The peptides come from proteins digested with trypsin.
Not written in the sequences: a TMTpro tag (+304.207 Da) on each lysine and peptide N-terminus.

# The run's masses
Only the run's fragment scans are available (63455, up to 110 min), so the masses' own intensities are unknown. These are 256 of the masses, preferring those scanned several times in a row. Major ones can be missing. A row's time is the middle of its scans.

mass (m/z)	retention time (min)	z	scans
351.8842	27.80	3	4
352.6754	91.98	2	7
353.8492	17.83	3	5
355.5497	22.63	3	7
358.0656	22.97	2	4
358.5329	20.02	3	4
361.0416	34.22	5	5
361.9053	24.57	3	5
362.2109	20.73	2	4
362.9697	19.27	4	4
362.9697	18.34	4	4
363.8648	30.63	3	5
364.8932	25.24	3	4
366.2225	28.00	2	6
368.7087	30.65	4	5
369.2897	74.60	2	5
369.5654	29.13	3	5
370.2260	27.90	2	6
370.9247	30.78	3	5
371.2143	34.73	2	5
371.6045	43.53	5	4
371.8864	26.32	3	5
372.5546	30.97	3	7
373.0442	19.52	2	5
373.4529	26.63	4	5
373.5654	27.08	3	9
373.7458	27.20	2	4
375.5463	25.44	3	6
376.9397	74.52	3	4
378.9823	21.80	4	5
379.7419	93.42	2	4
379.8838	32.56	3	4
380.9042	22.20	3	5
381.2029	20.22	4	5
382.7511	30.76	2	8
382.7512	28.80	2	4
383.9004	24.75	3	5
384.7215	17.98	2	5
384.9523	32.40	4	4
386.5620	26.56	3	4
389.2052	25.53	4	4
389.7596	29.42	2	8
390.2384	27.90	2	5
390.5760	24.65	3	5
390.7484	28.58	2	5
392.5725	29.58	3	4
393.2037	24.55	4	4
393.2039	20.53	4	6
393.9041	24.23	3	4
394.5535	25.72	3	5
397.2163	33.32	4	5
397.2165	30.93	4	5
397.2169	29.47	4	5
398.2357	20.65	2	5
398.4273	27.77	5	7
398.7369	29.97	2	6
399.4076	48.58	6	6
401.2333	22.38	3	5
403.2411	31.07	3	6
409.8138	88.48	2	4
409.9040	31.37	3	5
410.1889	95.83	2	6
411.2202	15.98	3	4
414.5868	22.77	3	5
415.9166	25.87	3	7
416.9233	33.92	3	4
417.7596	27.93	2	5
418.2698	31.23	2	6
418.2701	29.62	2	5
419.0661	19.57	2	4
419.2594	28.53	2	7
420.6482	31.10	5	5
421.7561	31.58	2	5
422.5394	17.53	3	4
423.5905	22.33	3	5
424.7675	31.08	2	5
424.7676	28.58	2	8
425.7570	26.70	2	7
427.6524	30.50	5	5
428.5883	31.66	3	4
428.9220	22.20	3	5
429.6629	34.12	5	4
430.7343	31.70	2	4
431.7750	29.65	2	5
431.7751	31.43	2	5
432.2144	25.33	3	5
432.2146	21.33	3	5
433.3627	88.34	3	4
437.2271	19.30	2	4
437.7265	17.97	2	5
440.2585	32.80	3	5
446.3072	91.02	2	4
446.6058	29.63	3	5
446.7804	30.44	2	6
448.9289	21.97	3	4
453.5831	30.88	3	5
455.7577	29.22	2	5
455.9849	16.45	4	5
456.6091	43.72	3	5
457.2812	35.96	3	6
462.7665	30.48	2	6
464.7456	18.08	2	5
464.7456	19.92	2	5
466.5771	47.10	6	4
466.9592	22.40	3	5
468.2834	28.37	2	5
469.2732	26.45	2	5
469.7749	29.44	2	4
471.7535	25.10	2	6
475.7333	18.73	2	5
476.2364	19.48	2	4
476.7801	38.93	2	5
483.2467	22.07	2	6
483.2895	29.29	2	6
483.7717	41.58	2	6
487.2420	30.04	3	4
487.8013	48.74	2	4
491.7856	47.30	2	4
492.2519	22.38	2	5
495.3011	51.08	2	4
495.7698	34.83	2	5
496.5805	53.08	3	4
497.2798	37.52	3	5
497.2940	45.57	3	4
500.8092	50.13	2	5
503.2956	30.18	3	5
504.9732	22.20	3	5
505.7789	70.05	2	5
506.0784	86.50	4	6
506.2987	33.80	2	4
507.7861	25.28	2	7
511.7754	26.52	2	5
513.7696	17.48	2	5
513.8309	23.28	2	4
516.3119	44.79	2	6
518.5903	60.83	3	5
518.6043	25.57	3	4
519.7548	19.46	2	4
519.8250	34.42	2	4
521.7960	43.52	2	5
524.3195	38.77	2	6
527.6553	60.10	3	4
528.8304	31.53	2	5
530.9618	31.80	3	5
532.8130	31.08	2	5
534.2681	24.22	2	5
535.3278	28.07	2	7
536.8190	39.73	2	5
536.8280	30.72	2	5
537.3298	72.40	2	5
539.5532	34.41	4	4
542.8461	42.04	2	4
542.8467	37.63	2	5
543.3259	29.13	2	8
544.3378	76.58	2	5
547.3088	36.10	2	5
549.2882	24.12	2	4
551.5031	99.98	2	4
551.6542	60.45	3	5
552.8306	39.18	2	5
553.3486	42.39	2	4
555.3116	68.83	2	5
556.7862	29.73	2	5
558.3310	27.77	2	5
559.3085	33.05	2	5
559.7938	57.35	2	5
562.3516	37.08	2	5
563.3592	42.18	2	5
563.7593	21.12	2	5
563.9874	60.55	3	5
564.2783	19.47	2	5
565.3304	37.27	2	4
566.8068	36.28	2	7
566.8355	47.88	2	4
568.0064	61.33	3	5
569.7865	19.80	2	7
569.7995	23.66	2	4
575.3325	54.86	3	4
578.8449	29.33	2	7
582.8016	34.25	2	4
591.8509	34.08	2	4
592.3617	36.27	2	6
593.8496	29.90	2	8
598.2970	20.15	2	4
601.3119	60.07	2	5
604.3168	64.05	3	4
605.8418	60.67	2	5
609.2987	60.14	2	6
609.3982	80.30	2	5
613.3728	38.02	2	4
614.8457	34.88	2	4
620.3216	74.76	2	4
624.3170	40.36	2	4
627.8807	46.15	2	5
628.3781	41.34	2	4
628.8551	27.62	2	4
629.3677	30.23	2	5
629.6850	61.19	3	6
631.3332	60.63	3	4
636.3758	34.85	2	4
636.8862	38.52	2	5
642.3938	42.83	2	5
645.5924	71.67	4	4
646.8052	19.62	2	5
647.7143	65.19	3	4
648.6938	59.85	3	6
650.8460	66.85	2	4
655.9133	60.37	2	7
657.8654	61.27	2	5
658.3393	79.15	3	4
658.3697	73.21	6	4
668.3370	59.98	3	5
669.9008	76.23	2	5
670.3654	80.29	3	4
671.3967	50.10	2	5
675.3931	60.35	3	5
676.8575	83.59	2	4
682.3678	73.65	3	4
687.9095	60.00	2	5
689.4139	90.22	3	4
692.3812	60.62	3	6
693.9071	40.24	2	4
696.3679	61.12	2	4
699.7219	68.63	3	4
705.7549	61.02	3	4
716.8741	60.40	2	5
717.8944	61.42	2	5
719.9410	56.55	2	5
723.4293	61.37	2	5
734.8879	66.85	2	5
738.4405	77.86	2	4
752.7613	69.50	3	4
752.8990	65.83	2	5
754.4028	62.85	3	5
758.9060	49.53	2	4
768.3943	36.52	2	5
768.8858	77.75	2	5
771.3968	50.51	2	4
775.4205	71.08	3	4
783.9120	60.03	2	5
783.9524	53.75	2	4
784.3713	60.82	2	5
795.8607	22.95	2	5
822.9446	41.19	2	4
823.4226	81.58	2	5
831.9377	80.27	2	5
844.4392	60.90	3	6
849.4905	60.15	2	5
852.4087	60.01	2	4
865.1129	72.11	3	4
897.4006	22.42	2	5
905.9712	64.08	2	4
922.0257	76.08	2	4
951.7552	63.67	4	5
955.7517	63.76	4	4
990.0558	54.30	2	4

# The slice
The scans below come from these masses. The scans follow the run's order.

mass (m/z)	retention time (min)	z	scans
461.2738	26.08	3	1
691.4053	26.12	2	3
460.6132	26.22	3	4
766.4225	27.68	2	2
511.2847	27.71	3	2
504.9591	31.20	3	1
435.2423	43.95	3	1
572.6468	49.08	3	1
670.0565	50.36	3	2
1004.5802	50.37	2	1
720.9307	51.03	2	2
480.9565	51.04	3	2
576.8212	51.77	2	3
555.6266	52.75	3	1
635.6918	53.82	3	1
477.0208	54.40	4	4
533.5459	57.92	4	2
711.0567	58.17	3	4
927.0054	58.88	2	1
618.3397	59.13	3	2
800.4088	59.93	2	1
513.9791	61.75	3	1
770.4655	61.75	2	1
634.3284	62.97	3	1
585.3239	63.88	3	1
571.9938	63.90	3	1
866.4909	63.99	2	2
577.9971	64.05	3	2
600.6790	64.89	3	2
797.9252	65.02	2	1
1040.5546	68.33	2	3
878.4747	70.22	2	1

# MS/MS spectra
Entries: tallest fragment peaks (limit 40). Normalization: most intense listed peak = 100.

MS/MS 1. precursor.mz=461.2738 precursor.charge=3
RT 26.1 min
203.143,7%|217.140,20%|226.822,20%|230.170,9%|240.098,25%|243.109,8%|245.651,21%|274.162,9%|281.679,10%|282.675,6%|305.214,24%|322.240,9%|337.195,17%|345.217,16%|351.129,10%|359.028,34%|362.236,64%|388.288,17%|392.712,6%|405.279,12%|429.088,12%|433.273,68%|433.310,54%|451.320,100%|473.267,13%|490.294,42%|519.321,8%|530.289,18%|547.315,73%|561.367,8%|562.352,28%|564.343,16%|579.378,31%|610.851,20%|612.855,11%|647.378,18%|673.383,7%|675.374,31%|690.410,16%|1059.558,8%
ID: QGGQQQK - 0.99
Peak labels: 243.109 is GGQ internal; 281.679 is y2-17^2; 305.214 is whole tag; 405.279 is a1; 433.273 is b1; 433.310 is y1-18; 451.320 is y1; 473.267 is b2-17; 490.294 is b2; 519.321 is a3; 530.289 is b3-17; 547.315 is b3; 561.367 is y2-18; 562.352 is y2-17; 579.378 is y2; 647.378 is a4; 675.374 is b4; 690.410 is y3-17

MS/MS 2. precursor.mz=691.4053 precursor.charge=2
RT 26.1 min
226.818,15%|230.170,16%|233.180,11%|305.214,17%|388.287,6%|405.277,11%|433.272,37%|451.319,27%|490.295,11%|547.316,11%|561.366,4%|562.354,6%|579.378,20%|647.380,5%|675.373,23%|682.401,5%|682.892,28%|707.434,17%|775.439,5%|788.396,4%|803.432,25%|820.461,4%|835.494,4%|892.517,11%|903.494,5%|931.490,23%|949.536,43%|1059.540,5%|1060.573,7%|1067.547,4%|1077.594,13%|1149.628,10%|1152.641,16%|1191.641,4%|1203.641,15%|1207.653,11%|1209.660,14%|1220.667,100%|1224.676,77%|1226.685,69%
Same neutral mass as scan 1, in a different charge state and at about the same time. Recurring here: scan 1's b1, b2, b3, b4, y1 and y2.
ID: QGGQQQK - 0.99
Peak labels: 305.214 is whole tag; 405.277 is a1; 433.272 is b1; 451.319 is y1; 490.295 is b2; 547.316 is b3; 561.366 is y2-18; 562.354 is y2-17; 579.378 is y2; 647.380 is a4; 675.373 is b4; 682.401 is p-18^2; 682.892 is p-17^2; 707.434 is y3; 775.439 is a5; 803.432 is b5; 835.494 is y4; 892.517 is y5; 903.494 is a6; 931.490 is b6; 949.536 is y6

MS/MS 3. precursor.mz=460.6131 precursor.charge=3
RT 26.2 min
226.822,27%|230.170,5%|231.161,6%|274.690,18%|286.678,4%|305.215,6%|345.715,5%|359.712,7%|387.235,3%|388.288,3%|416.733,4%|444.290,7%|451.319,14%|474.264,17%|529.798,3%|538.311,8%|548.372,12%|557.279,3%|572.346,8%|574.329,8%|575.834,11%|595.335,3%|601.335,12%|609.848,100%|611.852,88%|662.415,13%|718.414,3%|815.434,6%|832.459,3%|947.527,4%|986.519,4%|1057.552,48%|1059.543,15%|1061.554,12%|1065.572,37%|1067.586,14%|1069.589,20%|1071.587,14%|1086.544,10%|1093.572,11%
ID: RQEGGPK - 0.95
Peak labels: 231.161 is b1^2; 274.690 is y2^2; 286.678 is b2-17^2; 305.215 is whole tag; 359.712 is b3^2; 416.733 is b5^2; 451.319 is y1; 548.372 is y2; 572.346 is b2-17; 662.415 is y4; 718.414 is b3; 815.434 is b5-17; 832.459 is b5

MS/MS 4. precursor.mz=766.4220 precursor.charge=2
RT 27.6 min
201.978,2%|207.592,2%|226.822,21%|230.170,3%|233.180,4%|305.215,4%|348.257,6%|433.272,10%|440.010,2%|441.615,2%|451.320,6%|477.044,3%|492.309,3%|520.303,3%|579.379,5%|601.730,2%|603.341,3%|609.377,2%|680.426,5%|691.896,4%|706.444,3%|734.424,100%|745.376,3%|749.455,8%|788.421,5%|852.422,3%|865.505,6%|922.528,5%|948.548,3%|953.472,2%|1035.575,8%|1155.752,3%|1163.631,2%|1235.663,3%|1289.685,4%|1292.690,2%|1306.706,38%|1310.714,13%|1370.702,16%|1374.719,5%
ID: QSM(+15.99)GQTQK - 0.90
Peak labels: 305.215 is whole tag; 433.272 is b1; 451.320 is y1; 492.309 is a2; 520.303 is b2; 579.379 is y2; 603.341 is b3-64; 680.426 is y3; 734.424 is p-64^2; 788.421 is b5-64; 852.422 is b5; 865.505 is y5; 948.548 is y6-64; 953.472 is b6; 1035.575 is y7-64

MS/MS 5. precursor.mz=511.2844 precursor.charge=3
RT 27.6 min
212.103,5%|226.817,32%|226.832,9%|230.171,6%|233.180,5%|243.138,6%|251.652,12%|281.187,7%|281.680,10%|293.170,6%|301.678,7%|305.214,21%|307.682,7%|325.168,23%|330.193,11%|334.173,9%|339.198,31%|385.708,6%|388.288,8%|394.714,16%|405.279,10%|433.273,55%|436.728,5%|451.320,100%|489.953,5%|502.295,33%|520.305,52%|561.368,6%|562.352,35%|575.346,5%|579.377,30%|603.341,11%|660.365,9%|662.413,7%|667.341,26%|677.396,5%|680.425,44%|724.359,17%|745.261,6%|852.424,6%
The same neutral mass as scan 4, at another charge and at about the same time. Recurring here: that scan's b1, b2, b5, y1, y2 and y3.
ID: QSM(+15.99)GQTQK - 0.99
Peak labels: 281.680 is y2-17^2; 305.214 is whole tag; 405.279 is a1; 433.273 is b1; 451.320 is y1; 489.953 is p-64^3; 502.295 is b2-18; 520.305 is b2; 561.368 is y2-18; 562.352 is y2-17; 579.377 is y2; 603.341 is b3-64; 660.365 is b4-64; 662.413 is y3-18; 667.341 is b3; 680.425 is y3; 724.359 is b4; 852.424 is b5

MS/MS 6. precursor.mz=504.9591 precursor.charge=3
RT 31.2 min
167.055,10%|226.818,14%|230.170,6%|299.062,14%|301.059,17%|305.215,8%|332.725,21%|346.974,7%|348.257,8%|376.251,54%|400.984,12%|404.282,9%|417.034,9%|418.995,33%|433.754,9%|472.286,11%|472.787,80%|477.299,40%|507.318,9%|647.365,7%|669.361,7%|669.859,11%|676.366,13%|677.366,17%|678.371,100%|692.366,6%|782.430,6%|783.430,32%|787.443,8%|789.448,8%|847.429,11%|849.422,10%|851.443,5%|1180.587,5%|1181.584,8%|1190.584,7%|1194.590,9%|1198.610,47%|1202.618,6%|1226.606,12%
ID: VNESDKGR - 0.90
Peak labels: 305.215 is whole tag; 332.725 is y3^2; 404.282 is b1; 433.754 is y5^2; 647.365 is b3; 849.422 is b5

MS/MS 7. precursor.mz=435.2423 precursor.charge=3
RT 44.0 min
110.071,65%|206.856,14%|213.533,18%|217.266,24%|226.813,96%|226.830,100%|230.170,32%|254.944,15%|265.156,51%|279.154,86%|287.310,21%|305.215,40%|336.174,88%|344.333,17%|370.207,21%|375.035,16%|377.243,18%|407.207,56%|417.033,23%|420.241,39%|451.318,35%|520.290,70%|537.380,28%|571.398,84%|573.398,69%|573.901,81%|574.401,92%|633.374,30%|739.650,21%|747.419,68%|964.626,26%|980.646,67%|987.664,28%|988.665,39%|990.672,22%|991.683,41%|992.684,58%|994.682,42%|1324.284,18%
ID: N(+0.98)HNLIMTR - 0.99
Peak labels: 110.071 is Imm-H; 279.154 is b2^2; 305.215 is whole tag; 336.174 is b3^2; 407.207 is y3; 420.241 is b1; 520.290 is y4; 633.374 is y5; 747.419 is y6

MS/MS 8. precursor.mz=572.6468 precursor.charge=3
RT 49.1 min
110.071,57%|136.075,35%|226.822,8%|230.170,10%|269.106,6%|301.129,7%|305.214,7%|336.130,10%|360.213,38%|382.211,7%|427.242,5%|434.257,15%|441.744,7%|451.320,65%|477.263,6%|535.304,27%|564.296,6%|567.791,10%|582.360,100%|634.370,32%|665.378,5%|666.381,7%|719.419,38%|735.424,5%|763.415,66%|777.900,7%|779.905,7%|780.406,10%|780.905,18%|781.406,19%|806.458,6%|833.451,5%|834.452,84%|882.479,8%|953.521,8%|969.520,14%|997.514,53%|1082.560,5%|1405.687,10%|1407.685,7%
ID: ETVEAYHMK - 0.99
Peak labels: 110.071 is Imm-H; 136.075 is Imm-Y; 269.106 is HM internal; 301.129 is YH internal; 305.214 is whole tag; 360.213 is y3^2; 434.257 is b1; 441.744 is y4^2; 451.320 is y1; 477.263 is y5^2; 535.304 is b2; 567.791 is b7^2; 582.360 is y2; 634.370 is b3; 719.419 is y3; 735.424 is a4; 763.415 is b4; 806.458 is a5; 834.452 is b5; 882.479 is y4; 953.521 is y5; 969.520 is a6; 997.514 is b6; 1082.560 is y6

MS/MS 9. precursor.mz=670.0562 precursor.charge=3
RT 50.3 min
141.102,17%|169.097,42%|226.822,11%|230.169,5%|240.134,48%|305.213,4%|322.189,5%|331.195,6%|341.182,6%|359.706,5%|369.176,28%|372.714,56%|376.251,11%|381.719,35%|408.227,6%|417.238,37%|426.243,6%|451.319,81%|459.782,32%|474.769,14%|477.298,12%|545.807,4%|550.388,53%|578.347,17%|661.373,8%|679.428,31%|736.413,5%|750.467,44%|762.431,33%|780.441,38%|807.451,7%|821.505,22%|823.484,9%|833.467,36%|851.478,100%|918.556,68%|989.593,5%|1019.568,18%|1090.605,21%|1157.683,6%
ID: ATTTTAPAAPAAEVK - 0.99
Peak labels: 141.102 is AP-28 internal; 169.097 is AP internal; 240.134 is APA internal; 305.213 is whole tag; 341.182 is TAPA internal; 369.176 is PAAE internal; 376.251 is b1; 408.227 is PAAPA internal; 451.319 is y1; 459.782 is y6^2; 477.298 is b2; 550.388 is y2; 578.347 is b3; 679.428 is y3; 750.467 is y4; 762.431 is b5-18; 780.441 is b5; 821.505 is y5; 823.484 is a6; 833.467 is b6-18; 851.478 is b6; 918.556 is y6; 989.593 is y7; 1019.568 is b8; 1090.605 is b9; 1157.683 is y9

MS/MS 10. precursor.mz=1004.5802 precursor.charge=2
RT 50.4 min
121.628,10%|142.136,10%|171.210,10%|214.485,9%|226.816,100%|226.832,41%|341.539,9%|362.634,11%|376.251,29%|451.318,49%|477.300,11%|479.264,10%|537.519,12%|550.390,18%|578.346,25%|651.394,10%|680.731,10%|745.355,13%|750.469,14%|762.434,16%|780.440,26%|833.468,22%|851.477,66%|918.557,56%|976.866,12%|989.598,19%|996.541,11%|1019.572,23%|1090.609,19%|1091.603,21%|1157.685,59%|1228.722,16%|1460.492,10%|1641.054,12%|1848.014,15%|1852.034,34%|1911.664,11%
The same neutral mass as scan 9, at another charge and at about the same time. Recurring here: scan 9's b8, b9, y1, y2, y4, y6, y7 and y9.
ID: ATTTTAPAAPAAEVK - 0.99
Peak labels: 376.251 is b1; 451.318 is y1; 477.300 is b2; 479.264 is PAAPAA internal; 550.390 is y2; 578.346 is b3; 750.469 is y4; 762.434 is b5-18; 780.440 is b5; 833.468 is b6-18; 851.477 is b6; 918.557 is y6; 989.598 is y7; 1019.572 is b8; 1090.609 is b9; 1091.603 is b9 isotope; 1157.685 is y9; 1228.722 is y10

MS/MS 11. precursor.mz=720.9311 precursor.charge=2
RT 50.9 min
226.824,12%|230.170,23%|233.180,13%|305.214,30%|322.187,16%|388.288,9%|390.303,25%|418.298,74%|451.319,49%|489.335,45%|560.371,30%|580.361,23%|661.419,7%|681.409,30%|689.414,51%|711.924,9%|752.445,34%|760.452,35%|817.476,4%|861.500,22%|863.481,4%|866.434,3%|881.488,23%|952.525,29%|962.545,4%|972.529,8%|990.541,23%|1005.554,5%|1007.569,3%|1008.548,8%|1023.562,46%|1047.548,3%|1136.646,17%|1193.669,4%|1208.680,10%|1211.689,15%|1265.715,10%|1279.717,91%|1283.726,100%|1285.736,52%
ID: LAAEATEK - 0.99
Peak labels: 305.214 is whole tag; 390.303 is a1; 418.298 is b1; 451.319 is y1; 489.335 is b2; 560.371 is b3; 580.361 is y2; 661.419 is a4; 681.409 is y3; 689.414 is b4; 711.924 is p-18^2; 752.445 is y4; 760.452 is b5; 861.500 is b6; 863.481 is y5-18; 881.488 is y5; 952.525 is y6; 962.545 is a7; 972.529 is b7-18; 990.541 is b7; 1005.554 is y7-18; 1023.562 is y7

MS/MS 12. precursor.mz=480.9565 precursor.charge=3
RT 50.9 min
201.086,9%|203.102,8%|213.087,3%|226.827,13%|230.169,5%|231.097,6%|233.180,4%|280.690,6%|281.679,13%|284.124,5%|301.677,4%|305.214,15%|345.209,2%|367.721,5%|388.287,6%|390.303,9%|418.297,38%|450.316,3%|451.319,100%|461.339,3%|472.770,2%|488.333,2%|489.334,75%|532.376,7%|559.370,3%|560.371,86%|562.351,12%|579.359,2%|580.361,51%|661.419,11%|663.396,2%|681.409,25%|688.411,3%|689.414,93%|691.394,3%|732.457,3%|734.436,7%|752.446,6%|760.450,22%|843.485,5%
Same neutral mass as scan 11, in a different charge state and at about the same time. Shared peaks include scan 11's b2, b3, b4, b5, y1, y2, y3 and y4.
ID: LAAEATEK - 0.99
Peak labels: 201.086 is AE internal; 203.102 is TE-28 internal; 213.087 is TE-18 internal; 231.097 is TE internal; 281.679 is y2-18^2; 305.214 is whole tag; 367.721 is y4-18^2; 390.303 is a1; 418.297 is b1; 451.319 is y1; 461.339 is a2; 489.334 is b2; 532.376 is a3; 560.371 is b3; 562.351 is y2-18; 580.361 is y2; 661.419 is a4; 663.396 is y3-18; 681.409 is y3; 689.414 is b4; 732.457 is a5; 734.436 is y4-18; 752.446 is y4; 760.450 is b5; 843.485 is b6-18

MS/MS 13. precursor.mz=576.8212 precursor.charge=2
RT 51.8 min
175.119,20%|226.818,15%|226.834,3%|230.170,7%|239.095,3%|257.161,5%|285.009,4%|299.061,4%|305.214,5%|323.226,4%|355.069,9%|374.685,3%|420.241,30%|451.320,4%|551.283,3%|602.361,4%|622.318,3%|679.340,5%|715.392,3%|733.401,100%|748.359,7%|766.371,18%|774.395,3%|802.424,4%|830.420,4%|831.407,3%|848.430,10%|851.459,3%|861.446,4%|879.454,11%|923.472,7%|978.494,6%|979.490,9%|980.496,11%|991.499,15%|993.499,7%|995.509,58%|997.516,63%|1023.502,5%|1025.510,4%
ID: DMNITVR - 0.45; DMNTIVR - 0.40; something unlisted - 0.15
The order of two neighbouring residues is in doubt.
Peak labels for the first candidate: 175.119 is y1; 257.161 is y2-17; 305.214 is whole tag; 420.241 is b1; 551.283 is b2; 602.361 is y5; 715.392 is y6-18; 733.401 is y6; 851.459 is a5; 861.446 is b5-18; 879.454 is b5

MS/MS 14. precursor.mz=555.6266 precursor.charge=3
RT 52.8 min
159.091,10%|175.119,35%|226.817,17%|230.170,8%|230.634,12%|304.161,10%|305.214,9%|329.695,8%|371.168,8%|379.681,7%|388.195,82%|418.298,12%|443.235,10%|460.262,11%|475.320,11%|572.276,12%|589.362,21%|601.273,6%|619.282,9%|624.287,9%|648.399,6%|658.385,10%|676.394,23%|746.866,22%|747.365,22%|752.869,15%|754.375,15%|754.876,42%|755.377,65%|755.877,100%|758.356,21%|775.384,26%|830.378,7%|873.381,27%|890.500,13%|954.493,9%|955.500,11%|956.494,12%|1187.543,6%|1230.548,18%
ID: LGNSVDWERER - 0.99
Peak labels: 159.091 is Imm-W; 175.119 is y1; 230.634 is y3^2; 304.161 is y2; 305.214 is whole tag; 379.681 is y5-17^2; 388.195 is y5^2; 418.298 is b1; 443.235 is y3-17; 460.262 is y3; 475.320 is b2; 572.276 is y4-17; 589.362 is b3; 601.273 is WERE internal; 624.287 is y10^2; 648.399 is a4; 658.385 is b4-18; 676.394 is b4; 758.356 is y5-17; 775.384 is y5; 873.381 is y6-17; 1230.548 is y10-17

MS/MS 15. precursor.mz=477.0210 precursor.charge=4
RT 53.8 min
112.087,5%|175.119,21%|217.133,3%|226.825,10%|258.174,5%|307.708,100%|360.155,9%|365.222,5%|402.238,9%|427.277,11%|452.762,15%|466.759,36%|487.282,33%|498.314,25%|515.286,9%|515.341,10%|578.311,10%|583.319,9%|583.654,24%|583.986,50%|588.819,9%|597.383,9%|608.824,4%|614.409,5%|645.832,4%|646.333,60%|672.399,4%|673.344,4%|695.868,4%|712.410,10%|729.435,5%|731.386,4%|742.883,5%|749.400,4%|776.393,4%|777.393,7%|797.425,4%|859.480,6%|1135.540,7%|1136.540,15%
ID: VRENEPFDVALRR - 0.99
Peak labels: 112.087 is Imm-R-17; 175.119 is y1; 258.174 is y4^2; 307.708 is y5^2; 360.155 is PFD internal; 365.222 is y6^2; 402.238 is b4^2; 427.277 is y3-17; 466.759 is b5^2; 487.282 is y8^2; 498.314 is y4-17; 515.286 is b6^2; 515.341 is y4; 588.819 is b7^2; 597.383 is y5-17; 608.824 is y10^2; 614.409 is y5; 646.333 is b8^2; 672.399 is b3-17; 673.344 is y11^2; 695.868 is b9^2; 712.410 is y6-17; 729.435 is y6; 731.386 is b10^2; 742.883 is y12-17^2; 859.480 is y7-17

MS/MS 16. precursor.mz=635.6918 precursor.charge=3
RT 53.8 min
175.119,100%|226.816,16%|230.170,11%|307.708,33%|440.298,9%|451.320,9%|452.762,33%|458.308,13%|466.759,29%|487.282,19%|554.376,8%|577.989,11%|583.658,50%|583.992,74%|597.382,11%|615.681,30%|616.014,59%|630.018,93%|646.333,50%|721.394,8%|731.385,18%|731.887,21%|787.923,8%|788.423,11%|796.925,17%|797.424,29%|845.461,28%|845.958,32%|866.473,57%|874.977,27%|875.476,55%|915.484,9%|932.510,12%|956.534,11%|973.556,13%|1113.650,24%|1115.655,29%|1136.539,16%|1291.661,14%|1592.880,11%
Same neutral mass as scan 15, in a different charge state and at about the same time. Recurring here: scan 15's b5^2, b8^2, b10^2, y1, y5^2 and y8^2.
ID: VRENEPFDVALRR - 0.90
Peak labels: 175.119 is y1; 307.708 is y5^2; 440.298 is VALR internal; 466.759 is b5^2; 487.282 is y8^2; 597.382 is y5-17; 630.018 is p-17^3; 646.333 is b8^2; 731.385 is b10^2; 731.887 is b10^2 isotope; 787.923 is b11^2; 788.423 is b11^2 isotope; 915.484 is b5-17; 932.510 is b5; 956.534 is y8-17; 973.556 is y8; 1291.661 is b8

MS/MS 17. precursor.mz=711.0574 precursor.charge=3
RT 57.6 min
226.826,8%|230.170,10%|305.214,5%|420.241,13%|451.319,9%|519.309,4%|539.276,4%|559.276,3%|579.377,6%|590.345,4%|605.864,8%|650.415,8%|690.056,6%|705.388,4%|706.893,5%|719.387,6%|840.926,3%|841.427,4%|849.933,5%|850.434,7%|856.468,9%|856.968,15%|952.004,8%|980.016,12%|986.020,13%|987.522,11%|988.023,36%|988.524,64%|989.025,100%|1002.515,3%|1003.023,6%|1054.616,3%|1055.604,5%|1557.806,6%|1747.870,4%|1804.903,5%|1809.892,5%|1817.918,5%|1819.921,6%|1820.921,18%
ID: DVAESDRGFSLAQK - 0.99
Peak labels: 305.214 is whole tag; 420.241 is b1; 451.319 is y1; 519.309 is b2; 539.276 is b7^2; 559.276 is b8-17^2; 579.377 is y2; 590.345 is b3; 605.864 is y8^2; 650.415 is y3; 705.388 is p-17^3; 706.893 is y10^2; 719.387 is b4; 840.926 is b13^2; 841.427 is b13^2 isotope; 856.468 is y13^2; 856.968 is y13^2 isotope; 1054.616 is y7

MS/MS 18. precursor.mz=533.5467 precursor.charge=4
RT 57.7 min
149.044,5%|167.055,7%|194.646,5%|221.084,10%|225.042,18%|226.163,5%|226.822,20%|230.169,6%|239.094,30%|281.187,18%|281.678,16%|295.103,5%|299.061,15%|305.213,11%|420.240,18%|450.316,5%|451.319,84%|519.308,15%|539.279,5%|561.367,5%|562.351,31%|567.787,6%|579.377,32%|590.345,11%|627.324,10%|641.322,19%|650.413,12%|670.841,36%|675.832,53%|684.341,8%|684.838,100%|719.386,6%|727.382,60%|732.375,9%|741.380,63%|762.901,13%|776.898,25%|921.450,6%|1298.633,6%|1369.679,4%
The same neutral mass as scan 17, at another charge and at about the same time. Shared peaks include scan 17's b1, b2, b3, b4, b7^2, y1, y2 and y3.
ID: DVAESDRGFSLAQK - 0.99
Peak labels: 226.163 is y1^2; 281.678 is y2-17^2; 305.213 is whole tag; 420.240 is b1; 451.319 is y1; 519.308 is b2; 539.279 is b7^2; 561.367 is y2-18; 562.351 is a3; 567.787 is b8^2; 579.377 is y2; 590.345 is b3; 641.322 is b9^2; 650.413 is y3; 675.832 is b10-18^2; 684.838 is b10^2; 719.386 is b4; 732.375 is b11-18^2; 741.380 is b11^2; 762.901 is y11-17^2; 776.898 is b12^2; 921.450 is b6

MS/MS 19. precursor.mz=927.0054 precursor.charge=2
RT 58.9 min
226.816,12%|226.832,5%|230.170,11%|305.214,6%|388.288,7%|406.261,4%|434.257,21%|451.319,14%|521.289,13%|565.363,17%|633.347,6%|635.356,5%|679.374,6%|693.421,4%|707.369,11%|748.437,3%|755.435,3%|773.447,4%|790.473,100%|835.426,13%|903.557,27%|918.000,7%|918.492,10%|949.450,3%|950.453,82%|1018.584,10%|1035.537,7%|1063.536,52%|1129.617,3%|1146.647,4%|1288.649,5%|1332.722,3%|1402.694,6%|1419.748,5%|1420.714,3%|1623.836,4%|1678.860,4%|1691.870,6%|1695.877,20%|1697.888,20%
ID: ESWQDLPQNK - 0.99
Peak labels: 305.214 is whole tag; 406.261 is a1; 434.257 is b1; 451.319 is y1; 521.289 is b2; 565.363 is y2; 679.374 is a3; 693.421 is y3; 707.369 is b3; 773.447 is y4-17; 790.473 is y4; 835.426 is b4; 903.557 is y5; 918.000 is p-18^2; 918.492 is p-17^2; 950.453 is b5; 1018.584 is y6; 1035.537 is a6; 1063.536 is b6; 1129.617 is y7-17; 1146.647 is y7; 1288.649 is b8; 1332.722 is y8; 1402.694 is b9; 1419.748 is y9

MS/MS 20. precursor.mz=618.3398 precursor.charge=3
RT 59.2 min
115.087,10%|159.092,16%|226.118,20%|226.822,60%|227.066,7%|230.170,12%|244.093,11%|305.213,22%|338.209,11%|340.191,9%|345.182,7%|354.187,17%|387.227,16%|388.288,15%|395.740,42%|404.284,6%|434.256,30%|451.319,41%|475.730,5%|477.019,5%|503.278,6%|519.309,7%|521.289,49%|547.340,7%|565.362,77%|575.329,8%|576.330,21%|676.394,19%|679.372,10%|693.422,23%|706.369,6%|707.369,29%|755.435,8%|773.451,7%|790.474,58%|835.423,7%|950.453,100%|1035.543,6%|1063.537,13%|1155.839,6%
The same neutral mass as scan 19, in a different charge state and at about the same time. Recurring here: that scan's b3, b4, b5, b6, y1, y2, y3 and y4.
ID: ESWQDLPQNK - 0.99
Peak labels: 159.092 is Imm-W; 226.118 is PQ internal; 244.093 is QD internal; 305.213 is whole tag; 387.227 is y4-17^2; 395.740 is y4^2; 434.256 is b1; 451.319 is y1; 503.278 is b2-18; 521.289 is b2; 565.362 is y2; 676.394 is y3-17; 679.372 is a3; 693.422 is y3; 707.369 is b3; 773.451 is y4-17; 790.474 is y4; 835.423 is b4; 950.453 is b5; 1035.543 is a6; 1063.537 is b6

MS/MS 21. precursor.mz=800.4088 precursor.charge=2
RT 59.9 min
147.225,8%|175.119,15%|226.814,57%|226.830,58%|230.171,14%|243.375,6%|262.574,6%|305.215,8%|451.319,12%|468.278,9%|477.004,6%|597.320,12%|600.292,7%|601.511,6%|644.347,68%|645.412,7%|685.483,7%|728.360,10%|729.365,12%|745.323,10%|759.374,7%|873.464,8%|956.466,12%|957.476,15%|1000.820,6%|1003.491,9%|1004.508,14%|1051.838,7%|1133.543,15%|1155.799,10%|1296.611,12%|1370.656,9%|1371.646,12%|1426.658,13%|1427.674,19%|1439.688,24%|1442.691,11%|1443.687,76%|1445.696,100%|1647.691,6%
ID: YEMIDANGNLR - 0.99
Peak labels: 175.119 is y1; 305.215 is whole tag; 468.278 is b1; 597.320 is b2; 644.347 is y6; 728.360 is b3; 759.374 is y7; 956.466 is b5; 1003.491 is y9

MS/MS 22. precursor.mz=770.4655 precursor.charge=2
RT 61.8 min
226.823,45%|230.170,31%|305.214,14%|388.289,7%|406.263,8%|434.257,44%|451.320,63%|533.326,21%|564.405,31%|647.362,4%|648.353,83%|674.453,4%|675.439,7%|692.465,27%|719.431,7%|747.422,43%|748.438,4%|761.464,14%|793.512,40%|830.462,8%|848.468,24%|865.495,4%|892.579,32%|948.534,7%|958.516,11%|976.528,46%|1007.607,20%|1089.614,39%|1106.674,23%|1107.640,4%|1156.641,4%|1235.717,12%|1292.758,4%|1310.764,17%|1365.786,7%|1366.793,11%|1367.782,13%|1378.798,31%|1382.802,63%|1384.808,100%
ID: EVDVTQLK - 0.99
Peak labels: 305.214 is whole tag; 406.263 is a1; 434.257 is b1; 451.320 is y1; 533.326 is b2; 564.405 is y2; 648.353 is b3; 674.453 is y3-18; 675.439 is y3-17; 692.465 is y3; 719.431 is a4; 747.422 is b4; 761.464 is p-18^2; 793.512 is y4; 830.462 is b5-18; 848.468 is b5; 892.579 is y5; 948.534 is a6; 958.516 is b6-18; 976.528 is b6; 1007.607 is y6; 1089.614 is b7; 1106.674 is y7

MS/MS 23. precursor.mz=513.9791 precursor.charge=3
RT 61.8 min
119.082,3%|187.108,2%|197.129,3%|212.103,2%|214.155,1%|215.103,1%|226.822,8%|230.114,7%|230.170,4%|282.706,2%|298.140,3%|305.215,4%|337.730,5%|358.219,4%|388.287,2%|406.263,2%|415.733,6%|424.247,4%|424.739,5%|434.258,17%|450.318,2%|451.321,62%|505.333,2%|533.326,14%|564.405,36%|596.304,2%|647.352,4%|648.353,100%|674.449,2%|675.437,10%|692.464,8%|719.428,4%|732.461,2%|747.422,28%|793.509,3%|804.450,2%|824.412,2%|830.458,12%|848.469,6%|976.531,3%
Same neutral mass as scan 22, at another charge and at about the same time. Recurring here: that scan's b3, b4, b5, b6, y1, y2, y3 and y4.
ID: EVDVTQLK - 0.99
Peak labels: 187.108 is VD-28 internal; 212.103 is TQ-18 internal; 215.103 is VD internal; 230.114 is TQ internal; 282.706 is y2^2; 305.215 is whole tag; 406.263 is a1; 434.258 is b1; 451.321 is y1; 505.333 is a2; 533.326 is b2; 564.405 is y2; 648.353 is b3; 674.449 is y3-18; 675.437 is y3-17; 692.464 is y3; 719.428 is a4; 747.422 is b4; 793.509 is y4; 830.458 is b5-18; 848.469 is b5; 976.531 is b6

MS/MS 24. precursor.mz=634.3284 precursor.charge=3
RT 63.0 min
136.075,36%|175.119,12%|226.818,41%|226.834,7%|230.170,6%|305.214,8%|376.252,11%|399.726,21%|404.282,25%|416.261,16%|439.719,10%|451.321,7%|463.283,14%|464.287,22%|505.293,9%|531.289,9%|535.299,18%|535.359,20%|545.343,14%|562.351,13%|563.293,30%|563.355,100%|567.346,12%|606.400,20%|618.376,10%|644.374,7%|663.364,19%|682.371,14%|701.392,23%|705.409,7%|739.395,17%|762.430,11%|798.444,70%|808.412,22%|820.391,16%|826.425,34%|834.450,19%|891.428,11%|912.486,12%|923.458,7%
ID: VYDGSYNPGLDQIR - 0.99
Peak labels: 136.075 is Imm-Y; 175.119 is y1; 305.214 is whole tag; 399.726 is y7^2; 404.282 is b1; 416.261 is y3; 531.289 is y4; 567.346 is b2; 644.374 is y5; 682.371 is b3; 701.392 is y6; 739.395 is b4; 798.444 is y7; 808.412 is b5-18; 826.425 is b5; 912.486 is y8

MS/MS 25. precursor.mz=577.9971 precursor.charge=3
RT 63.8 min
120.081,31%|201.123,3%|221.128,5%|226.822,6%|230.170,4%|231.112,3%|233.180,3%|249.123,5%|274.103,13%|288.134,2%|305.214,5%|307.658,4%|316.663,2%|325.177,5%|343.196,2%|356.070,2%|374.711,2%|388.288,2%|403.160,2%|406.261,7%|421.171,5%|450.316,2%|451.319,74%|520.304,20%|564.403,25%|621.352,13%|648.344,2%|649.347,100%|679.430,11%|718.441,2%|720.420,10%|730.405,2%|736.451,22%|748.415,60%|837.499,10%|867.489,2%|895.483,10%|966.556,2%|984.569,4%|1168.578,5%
ID: TNEVFTGDIK - 0.99
Peak labels: 120.081 is Imm-F; 221.128 is FT-28 internal; 231.112 is FT-18 internal; 249.123 is FT internal; 274.103 is TGD internal; 305.214 is whole tag; 406.261 is b1; 421.171 is FTGD internal; 451.319 is y1; 520.304 is b2; 564.403 is y2; 621.352 is a3; 649.347 is b3; 679.430 is y3; 718.441 is y4-18; 720.420 is a4; 730.405 is b4-18; 736.451 is y4; 748.415 is b4; 837.499 is y5; 867.489 is a5; 895.483 is b5; 966.556 is y6-18; 984.569 is y6; 1168.578 is b8

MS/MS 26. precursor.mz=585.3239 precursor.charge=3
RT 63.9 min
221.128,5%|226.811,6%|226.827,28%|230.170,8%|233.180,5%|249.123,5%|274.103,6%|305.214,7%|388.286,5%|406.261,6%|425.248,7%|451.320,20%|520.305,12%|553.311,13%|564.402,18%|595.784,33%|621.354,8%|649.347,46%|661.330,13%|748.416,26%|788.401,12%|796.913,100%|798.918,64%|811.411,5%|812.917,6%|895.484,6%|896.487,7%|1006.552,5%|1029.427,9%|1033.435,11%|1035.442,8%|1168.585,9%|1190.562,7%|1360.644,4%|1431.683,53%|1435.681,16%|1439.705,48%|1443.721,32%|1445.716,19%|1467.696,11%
Relative to scan 25, this peptide measures about 21.98 Da heavier. Shared peaks include scan 25's b1, b2, b3, b4, b5, y1 and y2. Shifted by that mass: that scan's b8 to 1190.562, y6 to 1006.552.
ID: TNEVFTGDIK with a sodium ion in place of a proton (+21.982 Da); the site is not settled - 0.90
Peak labels: 305.214 is whole tag; 406.261 is b1; 451.320 is y1; 520.305 is b2; 553.311 is y7^2; 564.402 is y2; 621.354 is a3; 649.347 is b3; 748.416 is b4; 895.484 is b5; 1006.552 is y6; 1190.562 is b8

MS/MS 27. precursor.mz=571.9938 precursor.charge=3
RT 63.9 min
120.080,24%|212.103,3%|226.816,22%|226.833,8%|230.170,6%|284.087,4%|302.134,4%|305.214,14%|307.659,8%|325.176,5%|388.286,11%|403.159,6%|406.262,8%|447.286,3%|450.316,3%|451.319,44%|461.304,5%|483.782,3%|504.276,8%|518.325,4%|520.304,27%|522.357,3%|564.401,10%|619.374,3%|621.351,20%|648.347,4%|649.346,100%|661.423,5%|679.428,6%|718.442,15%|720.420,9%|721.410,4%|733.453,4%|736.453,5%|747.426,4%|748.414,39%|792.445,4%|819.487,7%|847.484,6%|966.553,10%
ID: no peptide assigned

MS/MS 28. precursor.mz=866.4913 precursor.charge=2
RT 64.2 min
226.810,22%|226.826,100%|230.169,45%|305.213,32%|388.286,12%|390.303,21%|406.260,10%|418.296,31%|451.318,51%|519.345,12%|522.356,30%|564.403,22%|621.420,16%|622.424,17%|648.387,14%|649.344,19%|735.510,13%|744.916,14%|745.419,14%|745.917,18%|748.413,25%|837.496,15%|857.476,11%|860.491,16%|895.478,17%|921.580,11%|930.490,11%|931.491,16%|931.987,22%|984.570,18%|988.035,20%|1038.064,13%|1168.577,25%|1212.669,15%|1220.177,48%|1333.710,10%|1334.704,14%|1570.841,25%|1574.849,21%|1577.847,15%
Same neutral mass as scan 25, at another charge and at about the same time. Recurring here: scan 25's b3, b4, b5, b8, y1, y2, y5 and y6.
ID: TNEVFTGDIK - 0.99
Peak labels: 305.213 is whole tag; 406.260 is b1; 451.318 is y1; 564.403 is y2; 649.344 is b3; 748.413 is b4; 837.496 is y5; 857.476 is p-18^2; 895.478 is b5; 984.570 is y6; 1168.577 is b8; 1212.669 is y8

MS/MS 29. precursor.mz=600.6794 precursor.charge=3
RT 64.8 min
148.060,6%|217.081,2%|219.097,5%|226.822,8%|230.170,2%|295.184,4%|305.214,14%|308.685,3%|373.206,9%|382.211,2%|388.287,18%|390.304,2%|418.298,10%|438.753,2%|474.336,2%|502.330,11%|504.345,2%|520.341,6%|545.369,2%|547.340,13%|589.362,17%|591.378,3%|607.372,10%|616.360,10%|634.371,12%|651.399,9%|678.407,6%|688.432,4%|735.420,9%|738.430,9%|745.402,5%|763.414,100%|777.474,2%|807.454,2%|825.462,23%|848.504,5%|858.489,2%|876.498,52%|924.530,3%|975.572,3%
ID: IESELVSSKAE - 0.99
Peak labels: 148.060 is y1; 217.081 is ES internal; 219.097 is y2; 305.214 is whole tag; 390.304 is a1; 418.298 is b1; 502.330 is SK-18 internal; 504.345 is KA internal; 520.341 is SK internal; 547.340 is b2; 589.362 is SSK-18 internal; 591.378 is SKA internal; 607.372 is SSK internal; 616.360 is b3-18; 634.371 is b3; 651.399 is y3; 678.407 is SSKA internal; 735.420 is a4; 738.430 is y4; 745.402 is b4-18; 763.414 is b4; 807.454 is y5-18; 825.462 is y5; 848.504 is a5; 858.489 is b5-18; 876.498 is b5; 924.530 is y6; 975.572 is b6

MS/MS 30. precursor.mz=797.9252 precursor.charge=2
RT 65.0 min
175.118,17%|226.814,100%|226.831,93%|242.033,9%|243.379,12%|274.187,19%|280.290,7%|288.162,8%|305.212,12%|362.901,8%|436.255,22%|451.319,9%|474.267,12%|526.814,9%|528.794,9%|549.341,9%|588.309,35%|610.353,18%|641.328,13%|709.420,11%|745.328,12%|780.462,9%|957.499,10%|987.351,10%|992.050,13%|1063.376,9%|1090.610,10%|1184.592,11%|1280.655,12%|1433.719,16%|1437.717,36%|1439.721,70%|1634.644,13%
ID: MLTIEDNAEVR - 0.99
Peak labels: 175.118 is y1; 274.187 is y2; 305.212 is whole tag; 436.255 is b1; 474.267 is y4; 549.341 is b2; 588.309 is y5

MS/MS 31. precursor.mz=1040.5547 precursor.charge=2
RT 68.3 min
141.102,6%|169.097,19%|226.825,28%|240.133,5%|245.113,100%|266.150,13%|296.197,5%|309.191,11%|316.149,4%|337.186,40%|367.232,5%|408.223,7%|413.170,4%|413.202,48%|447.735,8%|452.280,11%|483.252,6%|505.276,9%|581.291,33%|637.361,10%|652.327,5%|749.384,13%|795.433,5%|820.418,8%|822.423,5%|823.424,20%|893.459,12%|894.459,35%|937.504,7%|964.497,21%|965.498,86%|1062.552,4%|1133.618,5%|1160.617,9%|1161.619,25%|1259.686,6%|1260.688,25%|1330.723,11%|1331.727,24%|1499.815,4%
ID: FGQGEAAPVVAPAPAPAPE - 0.99
Peak labels: 141.102 is AP-28 internal; 169.097 is AP internal; 240.133 is AAP internal; 245.113 is y2; 266.150 is PAP internal; 296.197 is PVV internal; 316.149 is y3; 337.186 is APAP internal; 367.232 is APVV internal; 413.202 is y4; 452.280 is b1; 505.276 is PAPAPA internal; 581.291 is y6; 637.361 is b3; 652.327 is y7; 749.384 is y8; 795.433 is a5; 820.418 is y9; 823.424 is b5; 894.459 is b6; 937.504 is a7; 965.498 is b7; 1062.552 is b8; 1133.618 is a9; 1161.619 is b9; 1260.688 is b10; 1331.727 is b11; 1499.815 is b13

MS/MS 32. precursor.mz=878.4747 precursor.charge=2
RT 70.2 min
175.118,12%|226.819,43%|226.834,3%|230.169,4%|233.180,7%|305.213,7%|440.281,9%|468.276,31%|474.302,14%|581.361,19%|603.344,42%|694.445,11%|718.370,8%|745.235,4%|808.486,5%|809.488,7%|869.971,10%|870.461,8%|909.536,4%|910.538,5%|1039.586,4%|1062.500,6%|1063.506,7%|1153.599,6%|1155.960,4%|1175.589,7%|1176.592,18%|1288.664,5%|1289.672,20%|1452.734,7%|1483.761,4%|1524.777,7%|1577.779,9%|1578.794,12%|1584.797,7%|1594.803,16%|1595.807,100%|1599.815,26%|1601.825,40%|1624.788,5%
ID: YILNTEDESLVR - 0.99
Peak labels: 175.118 is y1; 305.213 is whole tag; 440.281 is a1; 468.276 is b1; 474.302 is y4; 581.361 is b2; 603.344 is y5; 694.445 is b3; 718.370 is y6; 808.486 is b4; 909.536 is b5; 1062.500 is y9; 1063.506 is y9 isotope; 1153.599 is b7; 1175.589 is y10; 1288.664 is y11

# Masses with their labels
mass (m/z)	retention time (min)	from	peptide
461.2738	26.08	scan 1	QGGQQQK
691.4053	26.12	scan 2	QGGQQQK
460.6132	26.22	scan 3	RQEGGPK
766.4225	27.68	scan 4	QSM(+15.99)GQTQK
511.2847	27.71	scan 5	QSM(+15.99)GQTQK
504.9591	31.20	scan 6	VNESDKGR
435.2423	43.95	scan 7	N(+0.98)HNLIMTR
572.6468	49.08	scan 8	ETVEAYHMK
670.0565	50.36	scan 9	ATTTTAPAAPAAEVK
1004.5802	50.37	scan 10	ATTTTAPAAPAAEVK
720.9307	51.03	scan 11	LAAEATEK
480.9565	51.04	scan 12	LAAEATEK
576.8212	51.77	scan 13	DMNITVR (only a guess)
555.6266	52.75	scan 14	LGNSVDWERER
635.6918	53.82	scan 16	VRENEPFDVALRR
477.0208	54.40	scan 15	VRENEPFDVALRR
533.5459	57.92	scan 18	DVAESDRGFSLAQK
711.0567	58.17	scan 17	DVAESDRGFSLAQK
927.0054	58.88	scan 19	ESWQDLPQNK
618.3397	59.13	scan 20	ESWQDLPQNK
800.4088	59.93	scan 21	YEMIDANGNLR
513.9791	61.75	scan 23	EVDVTQLK
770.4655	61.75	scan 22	EVDVTQLK
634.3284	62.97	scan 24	VYDGSYNPGLDQIR
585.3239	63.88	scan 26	TNEVFTGDIK plus a sodium ion in place of a proton (+21.982 Da), site not determined
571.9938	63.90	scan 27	unknown
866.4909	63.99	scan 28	TNEVFTGDIK
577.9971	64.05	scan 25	TNEVFTGDIK
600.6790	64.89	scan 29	IESELVSSKAE
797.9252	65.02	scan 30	MLTIEDNAEVR
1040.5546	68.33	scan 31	FGQGEAAPVVAPAPAPAPE
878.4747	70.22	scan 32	YILNTEDESLVR